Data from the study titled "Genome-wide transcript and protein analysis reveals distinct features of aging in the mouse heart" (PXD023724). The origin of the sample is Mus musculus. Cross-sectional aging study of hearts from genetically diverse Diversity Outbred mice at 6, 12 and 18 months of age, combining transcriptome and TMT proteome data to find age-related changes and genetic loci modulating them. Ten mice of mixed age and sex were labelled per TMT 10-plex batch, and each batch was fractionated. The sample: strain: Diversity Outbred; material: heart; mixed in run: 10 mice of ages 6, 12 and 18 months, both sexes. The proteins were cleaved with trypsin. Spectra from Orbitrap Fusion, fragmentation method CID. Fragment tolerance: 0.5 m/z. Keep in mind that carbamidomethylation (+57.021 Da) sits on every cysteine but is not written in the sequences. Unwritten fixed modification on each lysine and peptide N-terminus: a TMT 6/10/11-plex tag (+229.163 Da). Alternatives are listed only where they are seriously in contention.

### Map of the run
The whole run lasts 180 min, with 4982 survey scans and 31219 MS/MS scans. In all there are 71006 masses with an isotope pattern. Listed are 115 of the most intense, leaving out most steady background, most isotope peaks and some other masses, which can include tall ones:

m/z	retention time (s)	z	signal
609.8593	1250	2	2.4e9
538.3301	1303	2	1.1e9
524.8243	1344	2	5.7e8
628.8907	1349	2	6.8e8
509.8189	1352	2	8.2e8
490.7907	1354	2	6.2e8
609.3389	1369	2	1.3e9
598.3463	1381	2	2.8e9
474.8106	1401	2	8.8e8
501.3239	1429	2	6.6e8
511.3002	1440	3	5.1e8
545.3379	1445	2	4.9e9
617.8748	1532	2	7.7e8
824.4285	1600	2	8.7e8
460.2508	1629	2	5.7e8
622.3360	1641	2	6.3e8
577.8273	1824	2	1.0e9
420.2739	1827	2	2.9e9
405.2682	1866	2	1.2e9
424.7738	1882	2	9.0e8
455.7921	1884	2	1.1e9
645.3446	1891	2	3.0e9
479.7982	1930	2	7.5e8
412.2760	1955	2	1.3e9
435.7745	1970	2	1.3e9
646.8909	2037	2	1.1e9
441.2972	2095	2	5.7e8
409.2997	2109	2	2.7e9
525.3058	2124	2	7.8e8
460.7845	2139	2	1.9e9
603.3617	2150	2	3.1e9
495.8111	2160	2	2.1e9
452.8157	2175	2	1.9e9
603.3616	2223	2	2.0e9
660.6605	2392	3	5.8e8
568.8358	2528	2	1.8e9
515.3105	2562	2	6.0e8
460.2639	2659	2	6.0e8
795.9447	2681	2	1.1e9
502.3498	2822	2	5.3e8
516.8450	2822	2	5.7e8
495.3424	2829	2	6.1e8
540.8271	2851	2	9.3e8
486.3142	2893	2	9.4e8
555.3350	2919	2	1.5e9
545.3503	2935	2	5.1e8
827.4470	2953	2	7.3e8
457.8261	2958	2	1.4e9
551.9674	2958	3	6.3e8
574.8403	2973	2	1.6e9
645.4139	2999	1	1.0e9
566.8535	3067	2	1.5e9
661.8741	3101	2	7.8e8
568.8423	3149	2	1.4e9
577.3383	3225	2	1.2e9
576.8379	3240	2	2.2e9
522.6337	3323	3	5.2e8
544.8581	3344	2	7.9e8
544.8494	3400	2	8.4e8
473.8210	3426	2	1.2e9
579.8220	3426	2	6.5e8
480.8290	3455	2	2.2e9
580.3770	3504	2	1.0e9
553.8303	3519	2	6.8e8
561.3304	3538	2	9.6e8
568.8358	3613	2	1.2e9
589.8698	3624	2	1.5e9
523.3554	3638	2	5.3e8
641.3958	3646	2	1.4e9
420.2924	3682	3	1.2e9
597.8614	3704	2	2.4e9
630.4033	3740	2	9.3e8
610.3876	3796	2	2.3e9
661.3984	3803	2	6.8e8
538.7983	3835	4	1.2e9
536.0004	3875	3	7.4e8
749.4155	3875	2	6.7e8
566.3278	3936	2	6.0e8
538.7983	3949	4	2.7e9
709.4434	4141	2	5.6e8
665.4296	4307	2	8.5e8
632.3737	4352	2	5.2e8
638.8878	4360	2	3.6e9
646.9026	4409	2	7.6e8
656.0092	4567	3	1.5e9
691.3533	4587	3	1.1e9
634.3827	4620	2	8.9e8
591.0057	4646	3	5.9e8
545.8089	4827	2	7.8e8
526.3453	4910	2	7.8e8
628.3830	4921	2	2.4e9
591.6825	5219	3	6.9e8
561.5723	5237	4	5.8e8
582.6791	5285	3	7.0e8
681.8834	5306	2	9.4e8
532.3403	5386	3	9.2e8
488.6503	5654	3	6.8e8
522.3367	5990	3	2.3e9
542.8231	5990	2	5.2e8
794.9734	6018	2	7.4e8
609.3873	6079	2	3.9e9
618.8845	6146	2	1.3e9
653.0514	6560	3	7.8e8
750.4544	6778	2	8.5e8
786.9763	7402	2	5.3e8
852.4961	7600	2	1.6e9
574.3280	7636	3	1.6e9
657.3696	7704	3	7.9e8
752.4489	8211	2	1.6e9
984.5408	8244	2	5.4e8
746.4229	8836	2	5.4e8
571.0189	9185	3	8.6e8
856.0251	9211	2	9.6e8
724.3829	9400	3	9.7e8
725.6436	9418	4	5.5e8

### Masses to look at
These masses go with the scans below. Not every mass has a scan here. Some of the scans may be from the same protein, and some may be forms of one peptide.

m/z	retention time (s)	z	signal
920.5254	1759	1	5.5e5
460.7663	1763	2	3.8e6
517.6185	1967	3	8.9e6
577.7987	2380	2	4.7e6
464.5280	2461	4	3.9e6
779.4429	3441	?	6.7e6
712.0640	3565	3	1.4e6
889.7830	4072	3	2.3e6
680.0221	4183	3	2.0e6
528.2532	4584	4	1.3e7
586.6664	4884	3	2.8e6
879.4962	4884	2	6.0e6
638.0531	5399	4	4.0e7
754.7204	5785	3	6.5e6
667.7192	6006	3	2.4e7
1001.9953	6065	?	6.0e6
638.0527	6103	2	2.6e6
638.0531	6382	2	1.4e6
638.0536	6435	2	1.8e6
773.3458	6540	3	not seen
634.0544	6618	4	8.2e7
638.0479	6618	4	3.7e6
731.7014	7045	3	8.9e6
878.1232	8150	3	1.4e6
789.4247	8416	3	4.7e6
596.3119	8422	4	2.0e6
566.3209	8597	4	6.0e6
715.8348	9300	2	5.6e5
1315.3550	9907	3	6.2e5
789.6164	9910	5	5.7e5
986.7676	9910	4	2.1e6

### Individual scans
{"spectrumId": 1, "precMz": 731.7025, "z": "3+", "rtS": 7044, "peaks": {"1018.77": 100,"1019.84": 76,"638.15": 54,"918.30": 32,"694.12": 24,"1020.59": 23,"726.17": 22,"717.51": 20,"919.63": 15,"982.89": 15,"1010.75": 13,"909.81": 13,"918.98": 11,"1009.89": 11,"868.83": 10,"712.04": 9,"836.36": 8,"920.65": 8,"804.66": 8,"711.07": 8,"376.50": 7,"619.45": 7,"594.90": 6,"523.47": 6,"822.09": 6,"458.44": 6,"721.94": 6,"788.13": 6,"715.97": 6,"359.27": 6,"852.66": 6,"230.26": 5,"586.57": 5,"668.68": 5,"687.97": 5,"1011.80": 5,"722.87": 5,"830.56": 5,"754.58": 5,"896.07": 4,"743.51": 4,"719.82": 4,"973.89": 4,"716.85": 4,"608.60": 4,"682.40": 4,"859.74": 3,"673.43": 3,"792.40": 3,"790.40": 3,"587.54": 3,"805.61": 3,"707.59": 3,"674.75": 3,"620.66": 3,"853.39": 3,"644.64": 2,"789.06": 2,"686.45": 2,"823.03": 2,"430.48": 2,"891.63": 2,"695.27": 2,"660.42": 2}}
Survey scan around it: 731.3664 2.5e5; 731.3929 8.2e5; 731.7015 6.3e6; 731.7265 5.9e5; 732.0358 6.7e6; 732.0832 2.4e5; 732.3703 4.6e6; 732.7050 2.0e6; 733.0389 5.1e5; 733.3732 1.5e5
Best candidate: unknown

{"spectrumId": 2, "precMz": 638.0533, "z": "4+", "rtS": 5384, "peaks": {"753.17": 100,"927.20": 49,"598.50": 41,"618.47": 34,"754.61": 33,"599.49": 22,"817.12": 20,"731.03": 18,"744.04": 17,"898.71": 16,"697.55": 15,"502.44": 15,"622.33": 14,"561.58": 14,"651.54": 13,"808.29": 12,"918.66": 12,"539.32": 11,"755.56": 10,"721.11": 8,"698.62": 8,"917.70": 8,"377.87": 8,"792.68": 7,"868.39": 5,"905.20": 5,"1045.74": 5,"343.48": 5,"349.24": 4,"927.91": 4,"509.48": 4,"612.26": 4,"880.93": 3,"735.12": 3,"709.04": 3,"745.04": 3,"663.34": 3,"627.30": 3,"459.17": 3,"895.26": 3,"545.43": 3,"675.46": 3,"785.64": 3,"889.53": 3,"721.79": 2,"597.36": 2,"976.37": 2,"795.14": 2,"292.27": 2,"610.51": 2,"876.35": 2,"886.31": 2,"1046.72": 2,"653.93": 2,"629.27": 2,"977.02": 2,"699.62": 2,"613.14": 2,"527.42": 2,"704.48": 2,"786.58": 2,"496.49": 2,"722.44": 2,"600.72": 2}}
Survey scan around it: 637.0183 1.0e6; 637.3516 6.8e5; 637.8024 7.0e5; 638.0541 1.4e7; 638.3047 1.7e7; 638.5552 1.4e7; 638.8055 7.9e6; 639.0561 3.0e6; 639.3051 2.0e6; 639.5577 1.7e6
Best candidate: IPSAVGYQPTLATDM[+15.9949]GTMQER with a calcium ion in place of two protons (+37.947 Da); the site is not settled - 50%; or IPSAVGYQPTLATDMGTM[+15.9949]QER plus a calcium ion in place of two protons (+37.947 Da), site not determined - 40%
These differ only in where the modification sits.
Protein: ATP synthase F(1) complex catalytic subunit beta, mitochondrial (Atp5f1b, P56480)
Annotated peaks (first sequence): y13++ (753.17), y16++ (927.20), b4 (598.50), b6 (754.61), y14++ (817.12), y13-H2O++ (744.04), y15++ (898.71), b5 (697.55), b10++ (622.33), y14-H2O++ or y14-NH3++ (808.29), b6 M+1 (755.56), b5 M+1 (698.62), b7 (917.70), b8 (1045.74), b1 (343.48), b3-H2O (509.48), y10++ (597.36), b8 M+1 (1046.72), y11++ (653.93), b3 (527.42)

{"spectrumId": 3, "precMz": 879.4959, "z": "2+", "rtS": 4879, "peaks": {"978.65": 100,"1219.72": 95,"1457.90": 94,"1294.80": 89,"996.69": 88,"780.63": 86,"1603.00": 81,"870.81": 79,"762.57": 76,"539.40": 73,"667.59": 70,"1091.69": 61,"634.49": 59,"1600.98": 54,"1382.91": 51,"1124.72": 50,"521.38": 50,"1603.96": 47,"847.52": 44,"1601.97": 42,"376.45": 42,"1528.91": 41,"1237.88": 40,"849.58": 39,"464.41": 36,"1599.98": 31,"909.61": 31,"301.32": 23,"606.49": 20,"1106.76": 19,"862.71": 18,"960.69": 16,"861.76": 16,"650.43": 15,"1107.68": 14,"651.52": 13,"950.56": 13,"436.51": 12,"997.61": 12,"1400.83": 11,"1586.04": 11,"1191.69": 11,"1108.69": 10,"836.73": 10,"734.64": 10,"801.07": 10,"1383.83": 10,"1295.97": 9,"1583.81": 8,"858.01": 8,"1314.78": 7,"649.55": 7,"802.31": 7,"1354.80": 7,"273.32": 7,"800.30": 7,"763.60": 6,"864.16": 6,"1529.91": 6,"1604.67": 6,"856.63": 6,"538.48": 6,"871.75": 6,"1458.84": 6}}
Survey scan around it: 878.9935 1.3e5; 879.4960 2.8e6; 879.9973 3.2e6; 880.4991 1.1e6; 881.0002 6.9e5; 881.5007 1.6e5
Best candidate: AYGLQSELQYK - 99%
Protein: Nebulin-related-anchoring protein (Nrap, Q80XB4)
Annotated peaks: b7 (978.65), b9 (1219.72), y10 (1457.90), y9 (1294.80), y6 (996.69), y4 (780.63), p-H2O++ (870.81), b5 (762.57), y2 (539.40), y3 (667.59), b8 (1091.69), b4 (634.49), b10 (1382.91), y7 (1124.72), b3 (521.38), y1 (376.45), y8 (1237.88), b6 (849.58), b2 (464.41), y5 (909.61), b1 (301.32), a4 (606.49), y7-H2O (1106.76), b7-H2O (960.69), y3-NH3 (650.43), a7 (950.56), a2 (436.51), y6 M+1 (997.61), a9 (1191.69), a5 (734.64), b10 M+1 (1383.83), y9 M+1 (1295.97), y3-H2O (649.55), a10 (1354.80), a1 (273.32), y10 M+1 (1458.84)

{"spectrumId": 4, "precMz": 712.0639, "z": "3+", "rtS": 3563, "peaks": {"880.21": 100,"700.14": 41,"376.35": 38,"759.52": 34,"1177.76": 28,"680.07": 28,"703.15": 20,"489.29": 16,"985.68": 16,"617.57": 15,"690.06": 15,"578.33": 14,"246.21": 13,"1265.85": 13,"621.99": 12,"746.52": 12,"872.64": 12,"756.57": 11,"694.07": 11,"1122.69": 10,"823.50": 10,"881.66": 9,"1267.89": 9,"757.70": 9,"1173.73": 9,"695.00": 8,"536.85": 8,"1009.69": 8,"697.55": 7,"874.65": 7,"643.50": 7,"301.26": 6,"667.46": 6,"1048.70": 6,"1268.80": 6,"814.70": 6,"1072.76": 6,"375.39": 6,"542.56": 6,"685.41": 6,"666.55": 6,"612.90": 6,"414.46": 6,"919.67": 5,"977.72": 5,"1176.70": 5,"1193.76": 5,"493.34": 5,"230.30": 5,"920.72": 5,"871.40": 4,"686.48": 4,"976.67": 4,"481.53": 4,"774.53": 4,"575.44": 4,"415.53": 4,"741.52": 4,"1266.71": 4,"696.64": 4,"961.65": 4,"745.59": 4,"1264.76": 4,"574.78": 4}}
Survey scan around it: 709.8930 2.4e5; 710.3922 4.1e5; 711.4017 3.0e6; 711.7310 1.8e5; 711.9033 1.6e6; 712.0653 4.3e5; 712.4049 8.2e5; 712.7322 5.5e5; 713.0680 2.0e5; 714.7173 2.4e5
Best candidate: IQGSAGEISTSQEQLK - 99%
Protein: NFX1-type zinc finger-containing protein 1 (Znfx1, Q8R151)
Annotated peaks: b15++ (880.21), y1 (376.35), b13++ (759.52), b8 (985.68), y3 (617.57), b10-H2O++ (578.33), b11-H2O++ (621.99), y4 (746.52), b7 (872.64), b14++ or y14-H2O++ (823.50), b10 (1173.73), b9++ (536.85), y5 (874.65), b9 (1072.76), b8++ (493.34), y6++ (481.53), y8++ (575.44), y10++ (696.64), y6 (961.65)

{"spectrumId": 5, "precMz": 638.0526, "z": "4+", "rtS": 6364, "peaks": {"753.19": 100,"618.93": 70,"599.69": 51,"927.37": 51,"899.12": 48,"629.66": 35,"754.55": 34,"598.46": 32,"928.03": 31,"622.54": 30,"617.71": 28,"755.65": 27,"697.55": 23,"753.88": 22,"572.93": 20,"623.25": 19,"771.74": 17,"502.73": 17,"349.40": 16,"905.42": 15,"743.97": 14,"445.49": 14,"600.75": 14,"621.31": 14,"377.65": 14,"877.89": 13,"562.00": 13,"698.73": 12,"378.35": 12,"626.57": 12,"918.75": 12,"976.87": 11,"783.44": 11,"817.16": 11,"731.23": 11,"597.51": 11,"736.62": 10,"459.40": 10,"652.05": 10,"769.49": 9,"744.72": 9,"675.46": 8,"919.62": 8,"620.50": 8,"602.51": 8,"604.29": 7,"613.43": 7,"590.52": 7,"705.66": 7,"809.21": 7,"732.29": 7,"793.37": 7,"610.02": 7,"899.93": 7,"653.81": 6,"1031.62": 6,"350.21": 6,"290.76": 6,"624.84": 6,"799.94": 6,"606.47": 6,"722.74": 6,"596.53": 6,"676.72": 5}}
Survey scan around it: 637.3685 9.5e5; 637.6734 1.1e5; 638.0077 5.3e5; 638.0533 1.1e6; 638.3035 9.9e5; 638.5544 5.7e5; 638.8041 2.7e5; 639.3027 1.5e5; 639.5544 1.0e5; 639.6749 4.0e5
Best candidate: IPSAVGYQPTLATDM[+15.9949]GTMQER with a calcium ion in place of two protons (+37.947 Da) (unlocalised) - 25%; or IPSAVGYQPTLATDMGTM[+15.9949]QER with a calcium ion in place of two protons (+37.947 Da) (unlocalised) - 15%
These differ only in where the modification sits.
Protein: ATP synthase F(1) complex catalytic subunit beta, mitochondrial (Atp5f1b, P56480), if the peptide is right
Annotated peaks (first sequence): y13++ (753.19), y16++ (927.37), b6 (754.55), b4 (598.46), b10++ (622.54), b5 (697.55), y9++ (562.00), b5 M+1 (698.73), y17++ (976.87), y14++ (817.16), y10++ (597.51), b10-H2O++ (613.43), b12-H2O++ (705.66), y11++ (653.81), b18-H2O++ (1031.62)

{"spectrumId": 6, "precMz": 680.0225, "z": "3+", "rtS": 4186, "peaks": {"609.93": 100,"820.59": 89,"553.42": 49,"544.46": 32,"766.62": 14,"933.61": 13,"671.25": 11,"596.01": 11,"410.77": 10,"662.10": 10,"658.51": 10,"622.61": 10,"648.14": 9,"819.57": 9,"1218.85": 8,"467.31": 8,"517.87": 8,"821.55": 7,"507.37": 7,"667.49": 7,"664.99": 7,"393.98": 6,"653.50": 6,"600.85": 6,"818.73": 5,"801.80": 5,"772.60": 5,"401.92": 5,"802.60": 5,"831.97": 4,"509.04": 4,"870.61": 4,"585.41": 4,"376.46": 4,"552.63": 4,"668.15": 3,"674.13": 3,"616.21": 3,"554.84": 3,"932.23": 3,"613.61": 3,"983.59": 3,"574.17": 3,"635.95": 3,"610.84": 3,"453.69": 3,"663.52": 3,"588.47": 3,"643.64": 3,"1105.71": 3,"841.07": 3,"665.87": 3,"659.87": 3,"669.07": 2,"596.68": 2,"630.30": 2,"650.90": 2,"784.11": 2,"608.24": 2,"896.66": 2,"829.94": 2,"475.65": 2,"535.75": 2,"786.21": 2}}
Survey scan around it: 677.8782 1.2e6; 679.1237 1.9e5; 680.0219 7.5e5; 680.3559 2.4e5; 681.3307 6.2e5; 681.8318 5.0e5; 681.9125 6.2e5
Best candidate: TASHCFTALPTDMK - 99%
Protein: Nebulin-related-anchoring protein (Nrap, Q80XB4)
Annotated peaks: b9++ (609.93), y5 (820.59), y8++ or b8++ (553.42), b8-H2O++ or y8-H2O++ (544.46), b12++ or y11-H2O++ (766.62), y6 or b6 (933.61), y5++ (410.77), b10++ (658.51), y3 (622.61), b9 (1218.85), b6++ or y6++ (467.31), y5 M+1 (821.55), y2 (507.37), y1 (376.46)

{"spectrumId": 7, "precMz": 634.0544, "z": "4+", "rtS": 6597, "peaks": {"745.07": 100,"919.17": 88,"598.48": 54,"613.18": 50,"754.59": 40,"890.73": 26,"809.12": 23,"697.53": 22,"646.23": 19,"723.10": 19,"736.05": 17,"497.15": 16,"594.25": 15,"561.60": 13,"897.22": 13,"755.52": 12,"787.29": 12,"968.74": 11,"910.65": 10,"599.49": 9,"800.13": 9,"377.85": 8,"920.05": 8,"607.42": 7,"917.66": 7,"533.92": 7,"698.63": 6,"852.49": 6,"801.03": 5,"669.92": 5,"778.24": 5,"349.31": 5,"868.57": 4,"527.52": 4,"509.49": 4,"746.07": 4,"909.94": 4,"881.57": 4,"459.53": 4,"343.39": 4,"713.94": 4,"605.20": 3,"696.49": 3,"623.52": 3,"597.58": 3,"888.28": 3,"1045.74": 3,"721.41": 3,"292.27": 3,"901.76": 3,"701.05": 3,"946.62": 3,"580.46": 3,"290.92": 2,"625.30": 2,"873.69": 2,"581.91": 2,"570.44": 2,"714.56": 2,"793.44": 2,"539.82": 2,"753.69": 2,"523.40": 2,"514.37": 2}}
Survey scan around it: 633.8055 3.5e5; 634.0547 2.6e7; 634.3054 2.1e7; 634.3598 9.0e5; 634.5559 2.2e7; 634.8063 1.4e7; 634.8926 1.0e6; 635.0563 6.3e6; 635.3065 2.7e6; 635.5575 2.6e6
Best candidate: unknown

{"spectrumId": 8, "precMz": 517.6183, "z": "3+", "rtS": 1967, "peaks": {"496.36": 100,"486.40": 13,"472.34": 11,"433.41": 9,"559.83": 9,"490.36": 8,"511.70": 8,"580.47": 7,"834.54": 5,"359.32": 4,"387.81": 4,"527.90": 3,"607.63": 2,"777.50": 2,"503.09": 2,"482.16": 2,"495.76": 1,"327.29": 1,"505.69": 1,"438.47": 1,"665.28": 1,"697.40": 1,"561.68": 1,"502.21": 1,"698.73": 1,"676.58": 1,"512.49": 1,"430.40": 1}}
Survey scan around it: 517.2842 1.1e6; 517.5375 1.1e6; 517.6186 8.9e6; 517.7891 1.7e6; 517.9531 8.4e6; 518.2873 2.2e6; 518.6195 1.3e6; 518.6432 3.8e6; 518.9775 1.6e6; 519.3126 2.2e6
Best candidate: AEVFTGHM[+15.9949]GK - 99%
Protein: ATP synthase F(1) complex catalytic subunit beta, mitochondrial (Atp5f1b, P56480)
Annotated peaks: b7++ (486.40), y2 (433.41), b8++ (559.83), y3 (580.47), b6 (834.54), y5++ (387.81), b5 (777.50)

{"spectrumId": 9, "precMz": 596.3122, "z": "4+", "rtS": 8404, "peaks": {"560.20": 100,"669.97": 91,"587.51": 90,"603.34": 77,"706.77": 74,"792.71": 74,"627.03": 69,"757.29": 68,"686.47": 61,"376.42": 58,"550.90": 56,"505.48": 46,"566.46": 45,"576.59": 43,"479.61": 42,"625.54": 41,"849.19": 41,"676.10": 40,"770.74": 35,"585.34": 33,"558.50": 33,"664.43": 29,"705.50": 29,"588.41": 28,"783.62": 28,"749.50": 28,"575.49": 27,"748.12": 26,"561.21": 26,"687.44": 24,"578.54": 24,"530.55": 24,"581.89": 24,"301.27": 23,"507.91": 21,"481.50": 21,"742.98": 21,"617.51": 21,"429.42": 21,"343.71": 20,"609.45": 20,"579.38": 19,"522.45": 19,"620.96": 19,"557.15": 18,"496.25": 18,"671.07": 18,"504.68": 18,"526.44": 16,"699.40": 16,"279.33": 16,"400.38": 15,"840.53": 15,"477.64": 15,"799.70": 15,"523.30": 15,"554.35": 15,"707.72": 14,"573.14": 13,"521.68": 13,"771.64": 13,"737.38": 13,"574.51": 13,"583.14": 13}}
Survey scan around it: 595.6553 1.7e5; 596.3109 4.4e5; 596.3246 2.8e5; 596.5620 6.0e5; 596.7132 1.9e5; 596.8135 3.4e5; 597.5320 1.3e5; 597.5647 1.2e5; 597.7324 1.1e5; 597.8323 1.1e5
Best candidate: AQEQLATALQNLEEAEK plus a calcium ion in place of two protons (+37.947 Da), site not determined - 90%
Protein: Tropomyosin alpha-4 chain (Tpm4, Q6IRU2)
Annotated peaks: y10++ (706.77), y12++ (792.71), y11++ (757.29), b4 (686.47), y1 (376.42), y2 (505.48), y3 (576.59), y13++ (849.19), b3 (558.50), y4 (705.50), b4 M+1 (687.44), b9++ (578.54), b1 (301.27), b2 (429.42)

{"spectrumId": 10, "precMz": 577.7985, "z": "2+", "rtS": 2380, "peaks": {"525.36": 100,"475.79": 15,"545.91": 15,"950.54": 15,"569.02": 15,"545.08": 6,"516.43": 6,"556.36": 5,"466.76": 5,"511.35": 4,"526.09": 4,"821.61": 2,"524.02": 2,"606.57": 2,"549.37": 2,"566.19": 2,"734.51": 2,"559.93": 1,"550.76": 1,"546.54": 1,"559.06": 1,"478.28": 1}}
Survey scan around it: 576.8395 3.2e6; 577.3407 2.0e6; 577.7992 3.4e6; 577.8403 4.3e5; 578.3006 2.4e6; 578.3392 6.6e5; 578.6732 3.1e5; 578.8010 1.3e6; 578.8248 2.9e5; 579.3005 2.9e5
Best candidate: FTQAGSEVS - 90%
Protein: ATP synthase F(1) complex catalytic subunit beta, mitochondrial (Atp5f1b, P56480)
Annotated peaks: b7 (950.54), p-H2O++ (569.02), b6 (821.61), b3 (606.57), b5 (734.51)

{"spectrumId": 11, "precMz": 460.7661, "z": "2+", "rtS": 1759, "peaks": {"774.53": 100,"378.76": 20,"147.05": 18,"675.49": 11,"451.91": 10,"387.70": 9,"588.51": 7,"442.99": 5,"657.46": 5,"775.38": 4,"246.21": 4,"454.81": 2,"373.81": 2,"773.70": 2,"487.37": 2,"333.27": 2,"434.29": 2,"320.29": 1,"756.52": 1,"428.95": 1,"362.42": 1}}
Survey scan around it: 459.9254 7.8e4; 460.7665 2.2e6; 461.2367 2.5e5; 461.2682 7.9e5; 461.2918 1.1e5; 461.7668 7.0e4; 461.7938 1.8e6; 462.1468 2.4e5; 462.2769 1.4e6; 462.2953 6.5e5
Best candidate: GSITSVQ - 99%
Protein: ATP synthase F(1) complex catalytic subunit beta, mitochondrial (Atp5f1b, P56480)
Annotated peaks: b6 (774.53), y1 (147.05), b5 (675.49), p-H2O++ (451.91), b4 (588.51), b5-H2O (657.46), b6 M+1 (775.38), y2 (246.21), b3 (487.37), y3 (333.27), y4 (434.29), b6-H2O (756.52)

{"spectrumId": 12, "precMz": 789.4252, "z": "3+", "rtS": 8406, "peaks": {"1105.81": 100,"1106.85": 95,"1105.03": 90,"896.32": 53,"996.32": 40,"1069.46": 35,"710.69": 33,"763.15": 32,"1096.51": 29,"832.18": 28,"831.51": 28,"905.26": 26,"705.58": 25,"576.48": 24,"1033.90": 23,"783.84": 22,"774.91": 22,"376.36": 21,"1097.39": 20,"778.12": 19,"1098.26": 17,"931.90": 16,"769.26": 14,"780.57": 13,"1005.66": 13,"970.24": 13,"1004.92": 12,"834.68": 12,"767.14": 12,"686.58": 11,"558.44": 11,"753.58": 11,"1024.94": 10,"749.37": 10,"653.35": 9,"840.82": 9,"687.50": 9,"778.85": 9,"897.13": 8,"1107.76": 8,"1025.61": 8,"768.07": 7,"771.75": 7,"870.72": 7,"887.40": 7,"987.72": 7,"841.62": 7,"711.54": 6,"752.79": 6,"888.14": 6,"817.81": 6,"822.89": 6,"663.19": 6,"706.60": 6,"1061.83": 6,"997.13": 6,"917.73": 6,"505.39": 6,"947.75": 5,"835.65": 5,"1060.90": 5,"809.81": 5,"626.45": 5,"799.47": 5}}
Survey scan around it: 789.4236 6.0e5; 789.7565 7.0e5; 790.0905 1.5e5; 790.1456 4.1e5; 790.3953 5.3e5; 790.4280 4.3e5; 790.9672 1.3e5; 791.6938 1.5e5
Best candidate: no peptide assigned

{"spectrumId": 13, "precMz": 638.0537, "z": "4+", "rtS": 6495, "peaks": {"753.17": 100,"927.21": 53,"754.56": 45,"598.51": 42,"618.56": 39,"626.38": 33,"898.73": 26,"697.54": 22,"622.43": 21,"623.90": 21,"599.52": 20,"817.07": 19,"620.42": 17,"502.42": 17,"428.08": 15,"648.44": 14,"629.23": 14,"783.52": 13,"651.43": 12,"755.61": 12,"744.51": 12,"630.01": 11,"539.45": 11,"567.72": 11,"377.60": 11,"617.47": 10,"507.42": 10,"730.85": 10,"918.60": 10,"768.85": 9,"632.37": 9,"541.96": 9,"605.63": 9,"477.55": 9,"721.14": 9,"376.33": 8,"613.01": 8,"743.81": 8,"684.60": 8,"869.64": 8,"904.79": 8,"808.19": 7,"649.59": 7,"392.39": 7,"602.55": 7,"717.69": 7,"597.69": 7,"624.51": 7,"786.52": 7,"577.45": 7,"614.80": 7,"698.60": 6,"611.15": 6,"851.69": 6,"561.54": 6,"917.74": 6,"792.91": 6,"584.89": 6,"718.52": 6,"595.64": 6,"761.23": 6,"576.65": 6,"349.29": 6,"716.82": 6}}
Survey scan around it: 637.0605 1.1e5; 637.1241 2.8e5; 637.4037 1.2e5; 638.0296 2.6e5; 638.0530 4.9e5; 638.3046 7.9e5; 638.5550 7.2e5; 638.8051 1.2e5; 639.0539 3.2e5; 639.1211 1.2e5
Best candidate: IPSAVGYQPTLATDM[+15.9949]GTMQER, carrying a calcium ion in place of two protons (+37.947 Da) at an undetermined site - 25%; or IPSAVGYQPTLATDMGTM[+15.9949]QER, carrying a calcium ion in place of two protons (+37.947 Da) at an undetermined site - 10%
These differ only in where the modification sits.
Protein: ATP synthase F(1) complex catalytic subunit beta, mitochondrial (Atp5f1b, P56480), if the peptide is right
Annotated peaks (first sequence): y13++ (753.17), y16++ (927.21), b6 (754.56), b4 (598.51), y15++ (898.73), b5 (697.54), b10++ (622.43), b4 M+1 (599.52), y14++ (817.07), b6 M+1 (755.61), b5 M+1 (698.60), b7 (917.74)

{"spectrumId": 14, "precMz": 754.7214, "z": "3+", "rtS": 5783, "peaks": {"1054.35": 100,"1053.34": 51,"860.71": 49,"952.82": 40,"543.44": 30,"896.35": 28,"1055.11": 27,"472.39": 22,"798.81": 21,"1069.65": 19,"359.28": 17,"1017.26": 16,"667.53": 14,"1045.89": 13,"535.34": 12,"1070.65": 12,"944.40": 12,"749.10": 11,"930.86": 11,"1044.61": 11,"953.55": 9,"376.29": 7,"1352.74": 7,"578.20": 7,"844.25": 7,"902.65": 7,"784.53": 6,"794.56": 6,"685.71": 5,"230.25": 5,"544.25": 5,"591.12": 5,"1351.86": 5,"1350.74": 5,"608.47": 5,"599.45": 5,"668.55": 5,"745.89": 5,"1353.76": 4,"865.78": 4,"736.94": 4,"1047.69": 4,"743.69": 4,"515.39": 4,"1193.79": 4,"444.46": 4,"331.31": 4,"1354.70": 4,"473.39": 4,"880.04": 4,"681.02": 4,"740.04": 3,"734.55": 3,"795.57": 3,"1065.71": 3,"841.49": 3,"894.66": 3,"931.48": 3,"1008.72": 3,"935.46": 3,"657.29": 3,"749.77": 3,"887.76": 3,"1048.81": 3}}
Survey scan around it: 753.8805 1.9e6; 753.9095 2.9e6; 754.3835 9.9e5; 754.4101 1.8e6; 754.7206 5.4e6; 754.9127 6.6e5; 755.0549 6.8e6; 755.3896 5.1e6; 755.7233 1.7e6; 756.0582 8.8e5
Best candidate: no reliable match

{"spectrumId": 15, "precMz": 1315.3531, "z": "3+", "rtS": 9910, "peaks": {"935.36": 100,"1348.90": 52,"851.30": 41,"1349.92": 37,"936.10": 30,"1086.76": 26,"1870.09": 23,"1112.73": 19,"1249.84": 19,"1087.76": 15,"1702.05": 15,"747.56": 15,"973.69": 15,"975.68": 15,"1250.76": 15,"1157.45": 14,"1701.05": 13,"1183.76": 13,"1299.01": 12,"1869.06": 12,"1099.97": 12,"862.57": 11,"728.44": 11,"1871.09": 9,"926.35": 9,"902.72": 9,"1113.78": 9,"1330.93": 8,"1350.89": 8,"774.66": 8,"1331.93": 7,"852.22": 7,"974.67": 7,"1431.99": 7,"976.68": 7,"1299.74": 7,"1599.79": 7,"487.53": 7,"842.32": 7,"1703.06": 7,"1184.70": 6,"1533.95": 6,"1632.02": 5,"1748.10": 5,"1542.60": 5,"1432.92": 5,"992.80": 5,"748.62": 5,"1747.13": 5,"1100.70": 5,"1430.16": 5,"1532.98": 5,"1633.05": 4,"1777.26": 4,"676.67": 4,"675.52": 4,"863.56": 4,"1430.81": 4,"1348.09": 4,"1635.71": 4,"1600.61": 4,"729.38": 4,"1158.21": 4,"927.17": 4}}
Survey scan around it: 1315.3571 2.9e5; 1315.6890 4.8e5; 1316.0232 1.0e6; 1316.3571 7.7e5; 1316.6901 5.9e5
Best candidate: GSITSVQAIYVPADDLTDPAPATTFAHLDATTVLSR - 99%
Protein: ATP synthase F(1) complex catalytic subunit beta, mitochondrial (Atp5f1b, P56480)
Annotated peaks: y18++ (935.36), b11 (1348.90), y16++ (851.30), b11 M+1 (1349.92), b9 (1086.76), y10 (1112.73), b10 (1249.84), b9 M+1 (1087.76), y16 M+1 (1702.05), y7 (747.56), b8 (973.69), y9 (975.68), b10 M+1 (1250.76), y22++ (1157.45), y16 (1701.05), y11 (1183.76), y25++ or b24-H2O++ (1299.01), y18 (1869.06), y21++ (1099.97), y8 (862.57), y18-H2O++ (926.35), b7 (902.72), y10 M+1 (1113.78), y12 or b11-H2O (1330.93), b6 (774.66), b8 M+1 (974.67), y13 (1431.99), y9 M+1 (976.68), y11 M+1 (1184.70), b14 (1632.02), b15 M+1 (1748.10), y13 M+1 (1432.92), y19++ (992.80), y7 M+1 (748.62), b15 (1747.13), b14 M+1 (1633.05), b5 (675.52), y8 M+1 (863.56), y31++ (1635.71)

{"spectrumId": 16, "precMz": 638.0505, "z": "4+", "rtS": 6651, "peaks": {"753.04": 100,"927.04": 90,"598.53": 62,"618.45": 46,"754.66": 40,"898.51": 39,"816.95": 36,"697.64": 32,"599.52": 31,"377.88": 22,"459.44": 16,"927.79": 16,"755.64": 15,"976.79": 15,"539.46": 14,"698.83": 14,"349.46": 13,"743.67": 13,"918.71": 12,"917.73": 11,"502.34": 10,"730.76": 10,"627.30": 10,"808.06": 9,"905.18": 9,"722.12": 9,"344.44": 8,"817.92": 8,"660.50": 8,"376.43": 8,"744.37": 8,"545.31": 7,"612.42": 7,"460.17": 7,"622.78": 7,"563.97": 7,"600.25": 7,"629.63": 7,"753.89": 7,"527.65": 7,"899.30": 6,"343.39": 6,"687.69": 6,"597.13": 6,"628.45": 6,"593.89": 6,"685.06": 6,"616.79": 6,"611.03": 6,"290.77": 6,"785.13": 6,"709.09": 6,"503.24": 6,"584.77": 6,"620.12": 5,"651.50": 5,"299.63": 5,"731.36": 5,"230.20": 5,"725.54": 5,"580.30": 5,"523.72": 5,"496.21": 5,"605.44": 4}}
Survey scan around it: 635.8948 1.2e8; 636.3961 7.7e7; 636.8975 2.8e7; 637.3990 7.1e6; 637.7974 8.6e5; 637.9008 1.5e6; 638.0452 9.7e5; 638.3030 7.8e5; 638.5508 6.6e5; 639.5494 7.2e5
Best candidate: IPSAVGYQPTLATDMGTM[+15.9949]QER, carrying a calcium ion in place of two protons (+37.947 Da) at an undetermined site - 30%; or IPSAVGYQPTLATDM[+15.9949]GTMQER and a calcium ion in place of two protons (+37.947 Da), position not fixed by the fragments - 5%
These differ only in where the modification sits.
Protein: ATP synthase F(1) complex catalytic subunit beta, mitochondrial (Atp5f1b, P56480), if the peptide is right
Annotated peaks (first sequence): y13++ (753.04), y16++ (927.04), b4 (598.53), b6 (754.66), y15++ (898.51), y14++ (816.95), b5 (697.64), b4 M+1 (599.52), b6++ (377.88), b7++ (459.44), b6 M+1 (755.64), y17++ (976.79), b5 M+1 (698.83), b7 (917.73), y14-H2O++ (808.06), b3 (527.65), b1 (343.39)

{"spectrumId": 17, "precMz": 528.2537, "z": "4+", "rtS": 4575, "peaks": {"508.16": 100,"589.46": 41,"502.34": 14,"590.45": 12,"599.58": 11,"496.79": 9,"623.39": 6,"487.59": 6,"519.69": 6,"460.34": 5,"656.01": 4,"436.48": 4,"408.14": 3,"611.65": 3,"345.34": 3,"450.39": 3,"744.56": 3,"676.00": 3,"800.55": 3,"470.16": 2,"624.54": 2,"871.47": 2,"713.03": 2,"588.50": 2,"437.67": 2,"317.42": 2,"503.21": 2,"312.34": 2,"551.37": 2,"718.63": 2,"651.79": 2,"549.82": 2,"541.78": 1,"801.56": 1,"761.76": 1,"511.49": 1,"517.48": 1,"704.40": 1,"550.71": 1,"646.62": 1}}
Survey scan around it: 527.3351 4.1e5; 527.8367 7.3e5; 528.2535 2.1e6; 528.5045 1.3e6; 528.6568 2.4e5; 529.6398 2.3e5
Best candidate: IMDPNIVGNEHYDVAR and a calcium ion in place of two protons (+37.947 Da), position not fixed by the fragments - 90%
Protein: ATP synthase F(1) complex catalytic subunit beta, mitochondrial (Atp5f1b, P56480)
Annotated peaks: y13+++ (508.16), b3 (589.46), y13-H2O+++ or y13-NH3+++ (502.34), b3 M+1 (590.45), y10++ (599.58), y5 (623.39), y4 (460.34), y11++ (656.01), y3 (345.34), b11++ (744.56), b10++ (676.00), b5 (800.55), y5 M+1 (624.54), b5 M+1 (801.56)

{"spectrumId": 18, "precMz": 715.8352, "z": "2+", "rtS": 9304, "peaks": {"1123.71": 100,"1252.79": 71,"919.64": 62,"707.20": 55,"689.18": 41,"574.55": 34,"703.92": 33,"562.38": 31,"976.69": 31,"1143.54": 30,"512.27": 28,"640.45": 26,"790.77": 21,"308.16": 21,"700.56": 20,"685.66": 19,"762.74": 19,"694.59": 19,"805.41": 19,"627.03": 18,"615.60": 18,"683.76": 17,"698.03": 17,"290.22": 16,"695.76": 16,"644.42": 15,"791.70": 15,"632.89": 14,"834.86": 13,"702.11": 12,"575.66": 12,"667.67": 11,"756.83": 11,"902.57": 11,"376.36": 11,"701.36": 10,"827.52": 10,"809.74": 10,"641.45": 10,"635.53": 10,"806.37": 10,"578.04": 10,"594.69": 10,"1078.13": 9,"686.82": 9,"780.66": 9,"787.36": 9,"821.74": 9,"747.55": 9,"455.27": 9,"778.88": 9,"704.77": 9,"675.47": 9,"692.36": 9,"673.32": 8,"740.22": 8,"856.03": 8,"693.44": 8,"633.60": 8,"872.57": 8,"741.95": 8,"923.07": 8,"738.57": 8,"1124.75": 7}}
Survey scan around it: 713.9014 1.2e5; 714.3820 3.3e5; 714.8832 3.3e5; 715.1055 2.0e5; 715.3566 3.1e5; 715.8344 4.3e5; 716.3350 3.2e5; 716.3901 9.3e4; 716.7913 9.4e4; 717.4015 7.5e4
Best candidate: LWDFQGFEC - 99%
Protein: Platelet-activating factor acetylhydrolase IB subunit beta (Pafah1b1, P63005)
Annotated peaks: b7 (1123.71), b8 (1252.79), b5 (919.64), p-H2O++ (707.20), b6 (976.69), y4 (512.27), y5 (640.45), y2 (308.16), y2-H2O (290.22), b3 (644.42), b5-NH3 or y7 (902.57), y5 M+1 (641.45), y6 (787.36), y3 (455.27), b7 M+1 (1124.75)

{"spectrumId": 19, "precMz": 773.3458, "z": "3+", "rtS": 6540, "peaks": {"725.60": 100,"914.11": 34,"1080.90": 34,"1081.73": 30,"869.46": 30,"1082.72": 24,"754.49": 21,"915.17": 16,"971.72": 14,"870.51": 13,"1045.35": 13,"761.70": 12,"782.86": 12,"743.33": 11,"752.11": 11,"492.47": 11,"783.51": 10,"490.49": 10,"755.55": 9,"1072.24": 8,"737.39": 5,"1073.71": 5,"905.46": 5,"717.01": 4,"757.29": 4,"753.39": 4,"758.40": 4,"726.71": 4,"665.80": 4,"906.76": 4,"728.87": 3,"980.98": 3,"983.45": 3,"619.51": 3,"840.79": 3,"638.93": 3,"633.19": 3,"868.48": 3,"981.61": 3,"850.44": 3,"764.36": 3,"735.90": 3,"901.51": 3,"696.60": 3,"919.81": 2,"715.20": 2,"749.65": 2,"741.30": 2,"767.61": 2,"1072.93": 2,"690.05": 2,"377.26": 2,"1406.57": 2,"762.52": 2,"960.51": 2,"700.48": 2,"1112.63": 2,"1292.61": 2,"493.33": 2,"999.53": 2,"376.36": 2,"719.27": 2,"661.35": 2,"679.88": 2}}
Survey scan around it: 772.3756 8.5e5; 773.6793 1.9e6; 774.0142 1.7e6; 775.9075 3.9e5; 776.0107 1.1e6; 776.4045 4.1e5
Best candidate: unassigned

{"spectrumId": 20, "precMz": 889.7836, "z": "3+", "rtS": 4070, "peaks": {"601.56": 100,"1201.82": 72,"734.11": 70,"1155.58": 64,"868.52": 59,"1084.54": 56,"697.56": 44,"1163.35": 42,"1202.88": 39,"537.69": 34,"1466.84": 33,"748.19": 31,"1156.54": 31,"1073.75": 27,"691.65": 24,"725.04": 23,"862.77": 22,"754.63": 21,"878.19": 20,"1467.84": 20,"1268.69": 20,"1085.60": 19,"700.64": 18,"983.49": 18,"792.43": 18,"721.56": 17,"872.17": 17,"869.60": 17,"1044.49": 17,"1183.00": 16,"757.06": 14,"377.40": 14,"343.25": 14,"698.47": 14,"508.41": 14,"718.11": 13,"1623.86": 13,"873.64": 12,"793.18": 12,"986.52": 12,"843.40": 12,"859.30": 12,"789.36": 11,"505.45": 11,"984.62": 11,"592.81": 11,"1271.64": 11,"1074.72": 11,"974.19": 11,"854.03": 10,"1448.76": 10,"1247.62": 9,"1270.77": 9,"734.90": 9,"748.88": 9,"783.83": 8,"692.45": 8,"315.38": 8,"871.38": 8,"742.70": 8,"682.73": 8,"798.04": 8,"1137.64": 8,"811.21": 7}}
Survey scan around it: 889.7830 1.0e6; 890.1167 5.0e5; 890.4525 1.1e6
Best candidate: RIPSAVGYQPTLATDM[+15.9949]GTMQER - 85%; or RIPSAVGYQPTLATDMGTM[+15.9949]QER - 10%
These differ only in where the modification sits.
Protein: ATP synthase F(1) complex catalytic subunit beta, mitochondrial (Atp5f1b, P56480)
Annotated peaks (first sequence): b9++ (601.56), b9 (1201.82), y13++ (734.11), y10 (1155.58), y7 (868.52), y9 (1084.54), b9 M+1 (1202.88), b8++ (537.69), y13 (1466.84), b12-H2O++ (748.19), y10 M+1 (1156.54), b8 (1073.75), b11-H2O++ (691.65), y13-H2O++ (725.04), b5 (754.63), y13 M+1 (1467.84), y11 (1268.69), y9 M+1 (1085.60), b11++ (700.64), y8 (983.49), b13++ (792.43), y6 (721.56), y7 M+1 (869.60), b20++ (1183.00), b12++ (757.06), b14++ (843.40), y8 M+1 (984.62), b8 M+1 (1074.72), b16++ (974.19), y13-H2O (1448.76), b21++ (1247.62), y14++ (798.04), y10-H2O (1137.64)

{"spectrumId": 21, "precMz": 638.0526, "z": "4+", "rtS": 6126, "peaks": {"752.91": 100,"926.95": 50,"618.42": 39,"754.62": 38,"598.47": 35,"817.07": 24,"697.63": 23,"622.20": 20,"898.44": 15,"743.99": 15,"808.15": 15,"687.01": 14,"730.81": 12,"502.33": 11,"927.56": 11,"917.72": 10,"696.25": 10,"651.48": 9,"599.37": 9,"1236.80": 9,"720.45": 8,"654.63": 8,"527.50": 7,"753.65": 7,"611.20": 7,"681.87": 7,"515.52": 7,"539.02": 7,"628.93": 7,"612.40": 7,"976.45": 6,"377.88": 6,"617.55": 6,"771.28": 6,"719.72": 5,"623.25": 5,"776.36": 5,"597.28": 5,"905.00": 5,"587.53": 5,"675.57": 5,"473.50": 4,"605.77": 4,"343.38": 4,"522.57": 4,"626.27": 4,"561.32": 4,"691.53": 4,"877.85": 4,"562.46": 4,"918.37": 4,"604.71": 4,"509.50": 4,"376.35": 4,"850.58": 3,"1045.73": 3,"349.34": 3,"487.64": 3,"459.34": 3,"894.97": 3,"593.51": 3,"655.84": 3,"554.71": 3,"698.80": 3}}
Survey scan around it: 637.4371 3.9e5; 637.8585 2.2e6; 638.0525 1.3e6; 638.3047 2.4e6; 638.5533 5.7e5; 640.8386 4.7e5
Best candidate: IPSAVGYQPTLATDMGTM[+15.9949]QER with a calcium ion in place of two protons (+37.947 Da) (unlocalised) - 30%; or IPSAVGYQPTLATDM[+15.9949]GTMQER with a calcium ion in place of two protons (+37.947 Da) (unlocalised) - 10%
These differ only in where the modification sits.
Protein: ATP synthase F(1) complex catalytic subunit beta, mitochondrial (Atp5f1b, P56480), if the peptide is right
Annotated peaks (first sequence): y13++ (752.91), y16++ (926.95), b6 (754.62), b4 (598.47), y14++ (817.07), b5 (697.63), y15++ (898.44), y13-H2O++ (743.99), y14-H2O++ (808.15), b7 (917.72), b4 M+1 (599.37), y6-NH3 (720.45), b3 (527.50), y17++ (976.45), y10++ (597.28), b1 (343.38), b3-H2O (509.50), y7-H2O (850.58), b8 (1045.73), b5 M+1 (698.80)

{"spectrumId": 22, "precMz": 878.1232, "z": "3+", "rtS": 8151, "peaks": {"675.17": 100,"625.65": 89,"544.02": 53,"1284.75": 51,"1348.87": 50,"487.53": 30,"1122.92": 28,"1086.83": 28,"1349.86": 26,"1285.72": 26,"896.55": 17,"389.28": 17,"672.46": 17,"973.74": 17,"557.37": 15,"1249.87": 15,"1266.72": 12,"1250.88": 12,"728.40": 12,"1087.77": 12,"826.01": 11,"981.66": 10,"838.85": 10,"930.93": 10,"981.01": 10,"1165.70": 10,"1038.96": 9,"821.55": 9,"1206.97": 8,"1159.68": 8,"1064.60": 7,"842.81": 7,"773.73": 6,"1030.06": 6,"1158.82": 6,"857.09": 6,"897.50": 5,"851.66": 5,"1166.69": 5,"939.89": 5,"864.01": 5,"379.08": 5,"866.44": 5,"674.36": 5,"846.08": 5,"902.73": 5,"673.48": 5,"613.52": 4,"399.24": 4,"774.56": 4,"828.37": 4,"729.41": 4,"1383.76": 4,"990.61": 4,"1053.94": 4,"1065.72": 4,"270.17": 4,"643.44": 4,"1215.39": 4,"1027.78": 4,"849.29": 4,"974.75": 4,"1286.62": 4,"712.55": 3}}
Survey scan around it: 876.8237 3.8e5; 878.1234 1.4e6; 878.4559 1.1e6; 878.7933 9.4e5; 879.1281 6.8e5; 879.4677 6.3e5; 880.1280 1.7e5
Relative to scan 15, this peptide measures about 1311.69 Da lighter. The peaks in common include scan 15's b7, b8, b9, b10 and b11. Moved by the same mass: that scan's y16 to 389.28 (y4 here), y18 to 557.37 (y6 here).
Best candidate: GSITSVQAIYVPADDLTDPAPATT - 99%
Protein: ATP synthase F(1) complex catalytic subunit beta, mitochondrial (Atp5f1b, P56480)
Annotated peaks: b11++ (675.17), b10++ (625.65), b9++ (544.02), y13 (1284.75), b11 (1348.87), b3 (487.53), b20++ (1122.92), b9 (1086.83), b11 M+1 (1349.86), y13 M+1 (1285.72), y4 (389.28), y7 (672.46), b8 (973.74), y6 (557.37), b10 (1249.87), y13-H2O (1266.72), b10 M+1 (1250.88), b9 M+1 (1087.77), b16++ (930.93), b17++ (981.01), b18++ (1038.96), b22++ (1206.97), b7 (902.73), y7 M+1 (673.48), y14 (1383.76), b8 M+1 (974.75)

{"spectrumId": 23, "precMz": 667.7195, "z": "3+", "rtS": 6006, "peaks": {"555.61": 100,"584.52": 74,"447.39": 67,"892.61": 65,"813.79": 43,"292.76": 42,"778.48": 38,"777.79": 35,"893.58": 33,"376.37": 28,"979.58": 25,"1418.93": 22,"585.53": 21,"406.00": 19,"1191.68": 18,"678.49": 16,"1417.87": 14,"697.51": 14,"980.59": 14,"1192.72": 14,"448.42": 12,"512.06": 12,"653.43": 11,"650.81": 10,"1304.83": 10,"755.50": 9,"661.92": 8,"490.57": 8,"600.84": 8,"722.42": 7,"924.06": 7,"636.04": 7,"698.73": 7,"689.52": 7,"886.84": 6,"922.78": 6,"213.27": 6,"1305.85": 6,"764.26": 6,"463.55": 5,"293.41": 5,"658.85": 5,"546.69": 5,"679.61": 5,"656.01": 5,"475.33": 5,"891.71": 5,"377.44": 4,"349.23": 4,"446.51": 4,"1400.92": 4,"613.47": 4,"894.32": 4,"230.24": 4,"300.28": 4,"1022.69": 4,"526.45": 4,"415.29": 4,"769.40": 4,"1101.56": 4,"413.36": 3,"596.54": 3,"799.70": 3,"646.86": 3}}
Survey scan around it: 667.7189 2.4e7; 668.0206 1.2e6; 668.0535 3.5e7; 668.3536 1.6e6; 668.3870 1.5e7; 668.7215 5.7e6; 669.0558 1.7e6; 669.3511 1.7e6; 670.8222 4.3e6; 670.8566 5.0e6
Best candidate: FTTVVDSPDLIHAK - 99%
Protein: Nebulin-related-anchoring protein (Nrap, Q80XB4)
Annotated peaks: y8++ (555.61), y3 (584.52), y2 (447.39), b6 (892.61), b13++ (813.79), y3++ (292.76), b12++ (777.79), b6 M+1 (893.58), y1 (376.37), b7 (979.58), y3 M+1 (585.53), y5++ (406.00), b9 (1191.68), b4 (678.49), b11 (1417.87), y4 (697.51), b7 M+1 (980.59), b9 M+1 (1192.72), y2 M+1 (448.42), y7++ (512.06), b10 (1304.83), p-H2O+++ (661.92), b7++ (490.57), y6++ (463.55), y7 (1022.69), b9++ (596.54)

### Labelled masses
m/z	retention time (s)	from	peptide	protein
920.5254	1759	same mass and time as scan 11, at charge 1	GSITSVQ	Atp5f1b
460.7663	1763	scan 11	GSITSVQ	Atp5f1b
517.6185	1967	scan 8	AEVFTGHM[+15.9949]GK	Atp5f1b
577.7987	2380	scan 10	FTQAGSEVS	Atp5f1b
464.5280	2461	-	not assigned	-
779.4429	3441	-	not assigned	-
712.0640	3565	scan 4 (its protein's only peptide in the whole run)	IQGSAGEISTSQEQLK	Znfx1 (rests on one peptide)
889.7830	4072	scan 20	RIPSAVGYQPTLATDM[+15.9949]GTMQER (site uncertain)	Atp5f1b
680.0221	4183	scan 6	TASHCFTALPTDMK	Nrap
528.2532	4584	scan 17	IMDPNIVGNEHYDVAR with a calcium ion in place of two protons (+37.947 Da); the site is not settled	Atp5f1b
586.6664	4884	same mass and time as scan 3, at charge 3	AYGLQSELQYK	Nrap
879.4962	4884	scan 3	AYGLQSELQYK	Nrap
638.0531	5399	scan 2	IPSAVGYQPTLATDM[+15.9949]GTMQER, carrying a calcium ion in place of two protons (+37.947 Da) at an undetermined site (site uncertain)	Atp5f1b
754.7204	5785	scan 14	not assigned	-
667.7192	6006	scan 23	FTTVVDSPDLIHAK	Nrap
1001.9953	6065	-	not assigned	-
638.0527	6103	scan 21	IPSAVGYQPTLATDMGTM[+15.9949]QER with a calcium ion in place of two protons (+37.947 Da); the site is not settled (only a guess)	Atp5f1b, if the peptide is right
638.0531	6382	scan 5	IPSAVGYQPTLATDM[+15.9949]GTMQER with a calcium ion in place of two protons (+37.947 Da) (unlocalised) (only a guess)	Atp5f1b, if the peptide is right
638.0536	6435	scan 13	IPSAVGYQPTLATDM[+15.9949]GTMQER + a calcium ion in place of two protons (+37.947 Da) (site open) (only a guess)	Atp5f1b, if the peptide is right
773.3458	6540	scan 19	not assigned	-
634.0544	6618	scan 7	not assigned	-
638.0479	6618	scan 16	IPSAVGYQPTLATDMGTM[+15.9949]QER + a calcium ion in place of two protons (+37.947 Da) (site open) (only a guess)	Atp5f1b, if the peptide is right
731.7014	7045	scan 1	not assigned	-
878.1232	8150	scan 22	GSITSVQAIYVPADDLTDPAPATT	Atp5f1b
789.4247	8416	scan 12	not assigned	-
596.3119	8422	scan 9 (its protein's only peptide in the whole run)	AQEQLATALQNLEEAEK + a calcium ion in place of two protons (+37.947 Da) (site open)	Tpm4 (rests on one peptide)
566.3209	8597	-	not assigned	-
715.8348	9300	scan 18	LWDFQGFEC	Pafah1b1
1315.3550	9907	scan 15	GSITSVQAIYVPADDLTDPAPATTFAHLDATTVLSR	Atp5f1b
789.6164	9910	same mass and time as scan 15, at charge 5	GSITSVQAIYVPADDLTDPAPATTFAHLDATTVLSR	Atp5f1b
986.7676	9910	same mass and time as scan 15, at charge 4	GSITSVQAIYVPADDLTDPAPATTFAHLDATTVLSR	Atp5f1b

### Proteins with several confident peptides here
- Scans 2, 8, 10, 11, 15, 17, 20 and 22: 8 peptides of ATP synthase F(1) complex catalytic subunit beta, mitochondrial (Atp5f1b, P56480). These scans cover residues 311-319, 324-345, 352-387, 407-422 and 471-480 of its 529 residues. Scans 5, 13, 16 and 21 may belong here too.
- Scans 3, 6 and 23: 3 peptides of Nebulin-related-anchoring protein (Nrap, Q80XB4). These scans cover residues 671-681, 894-907 and 1453-1466 of its 1728 residues.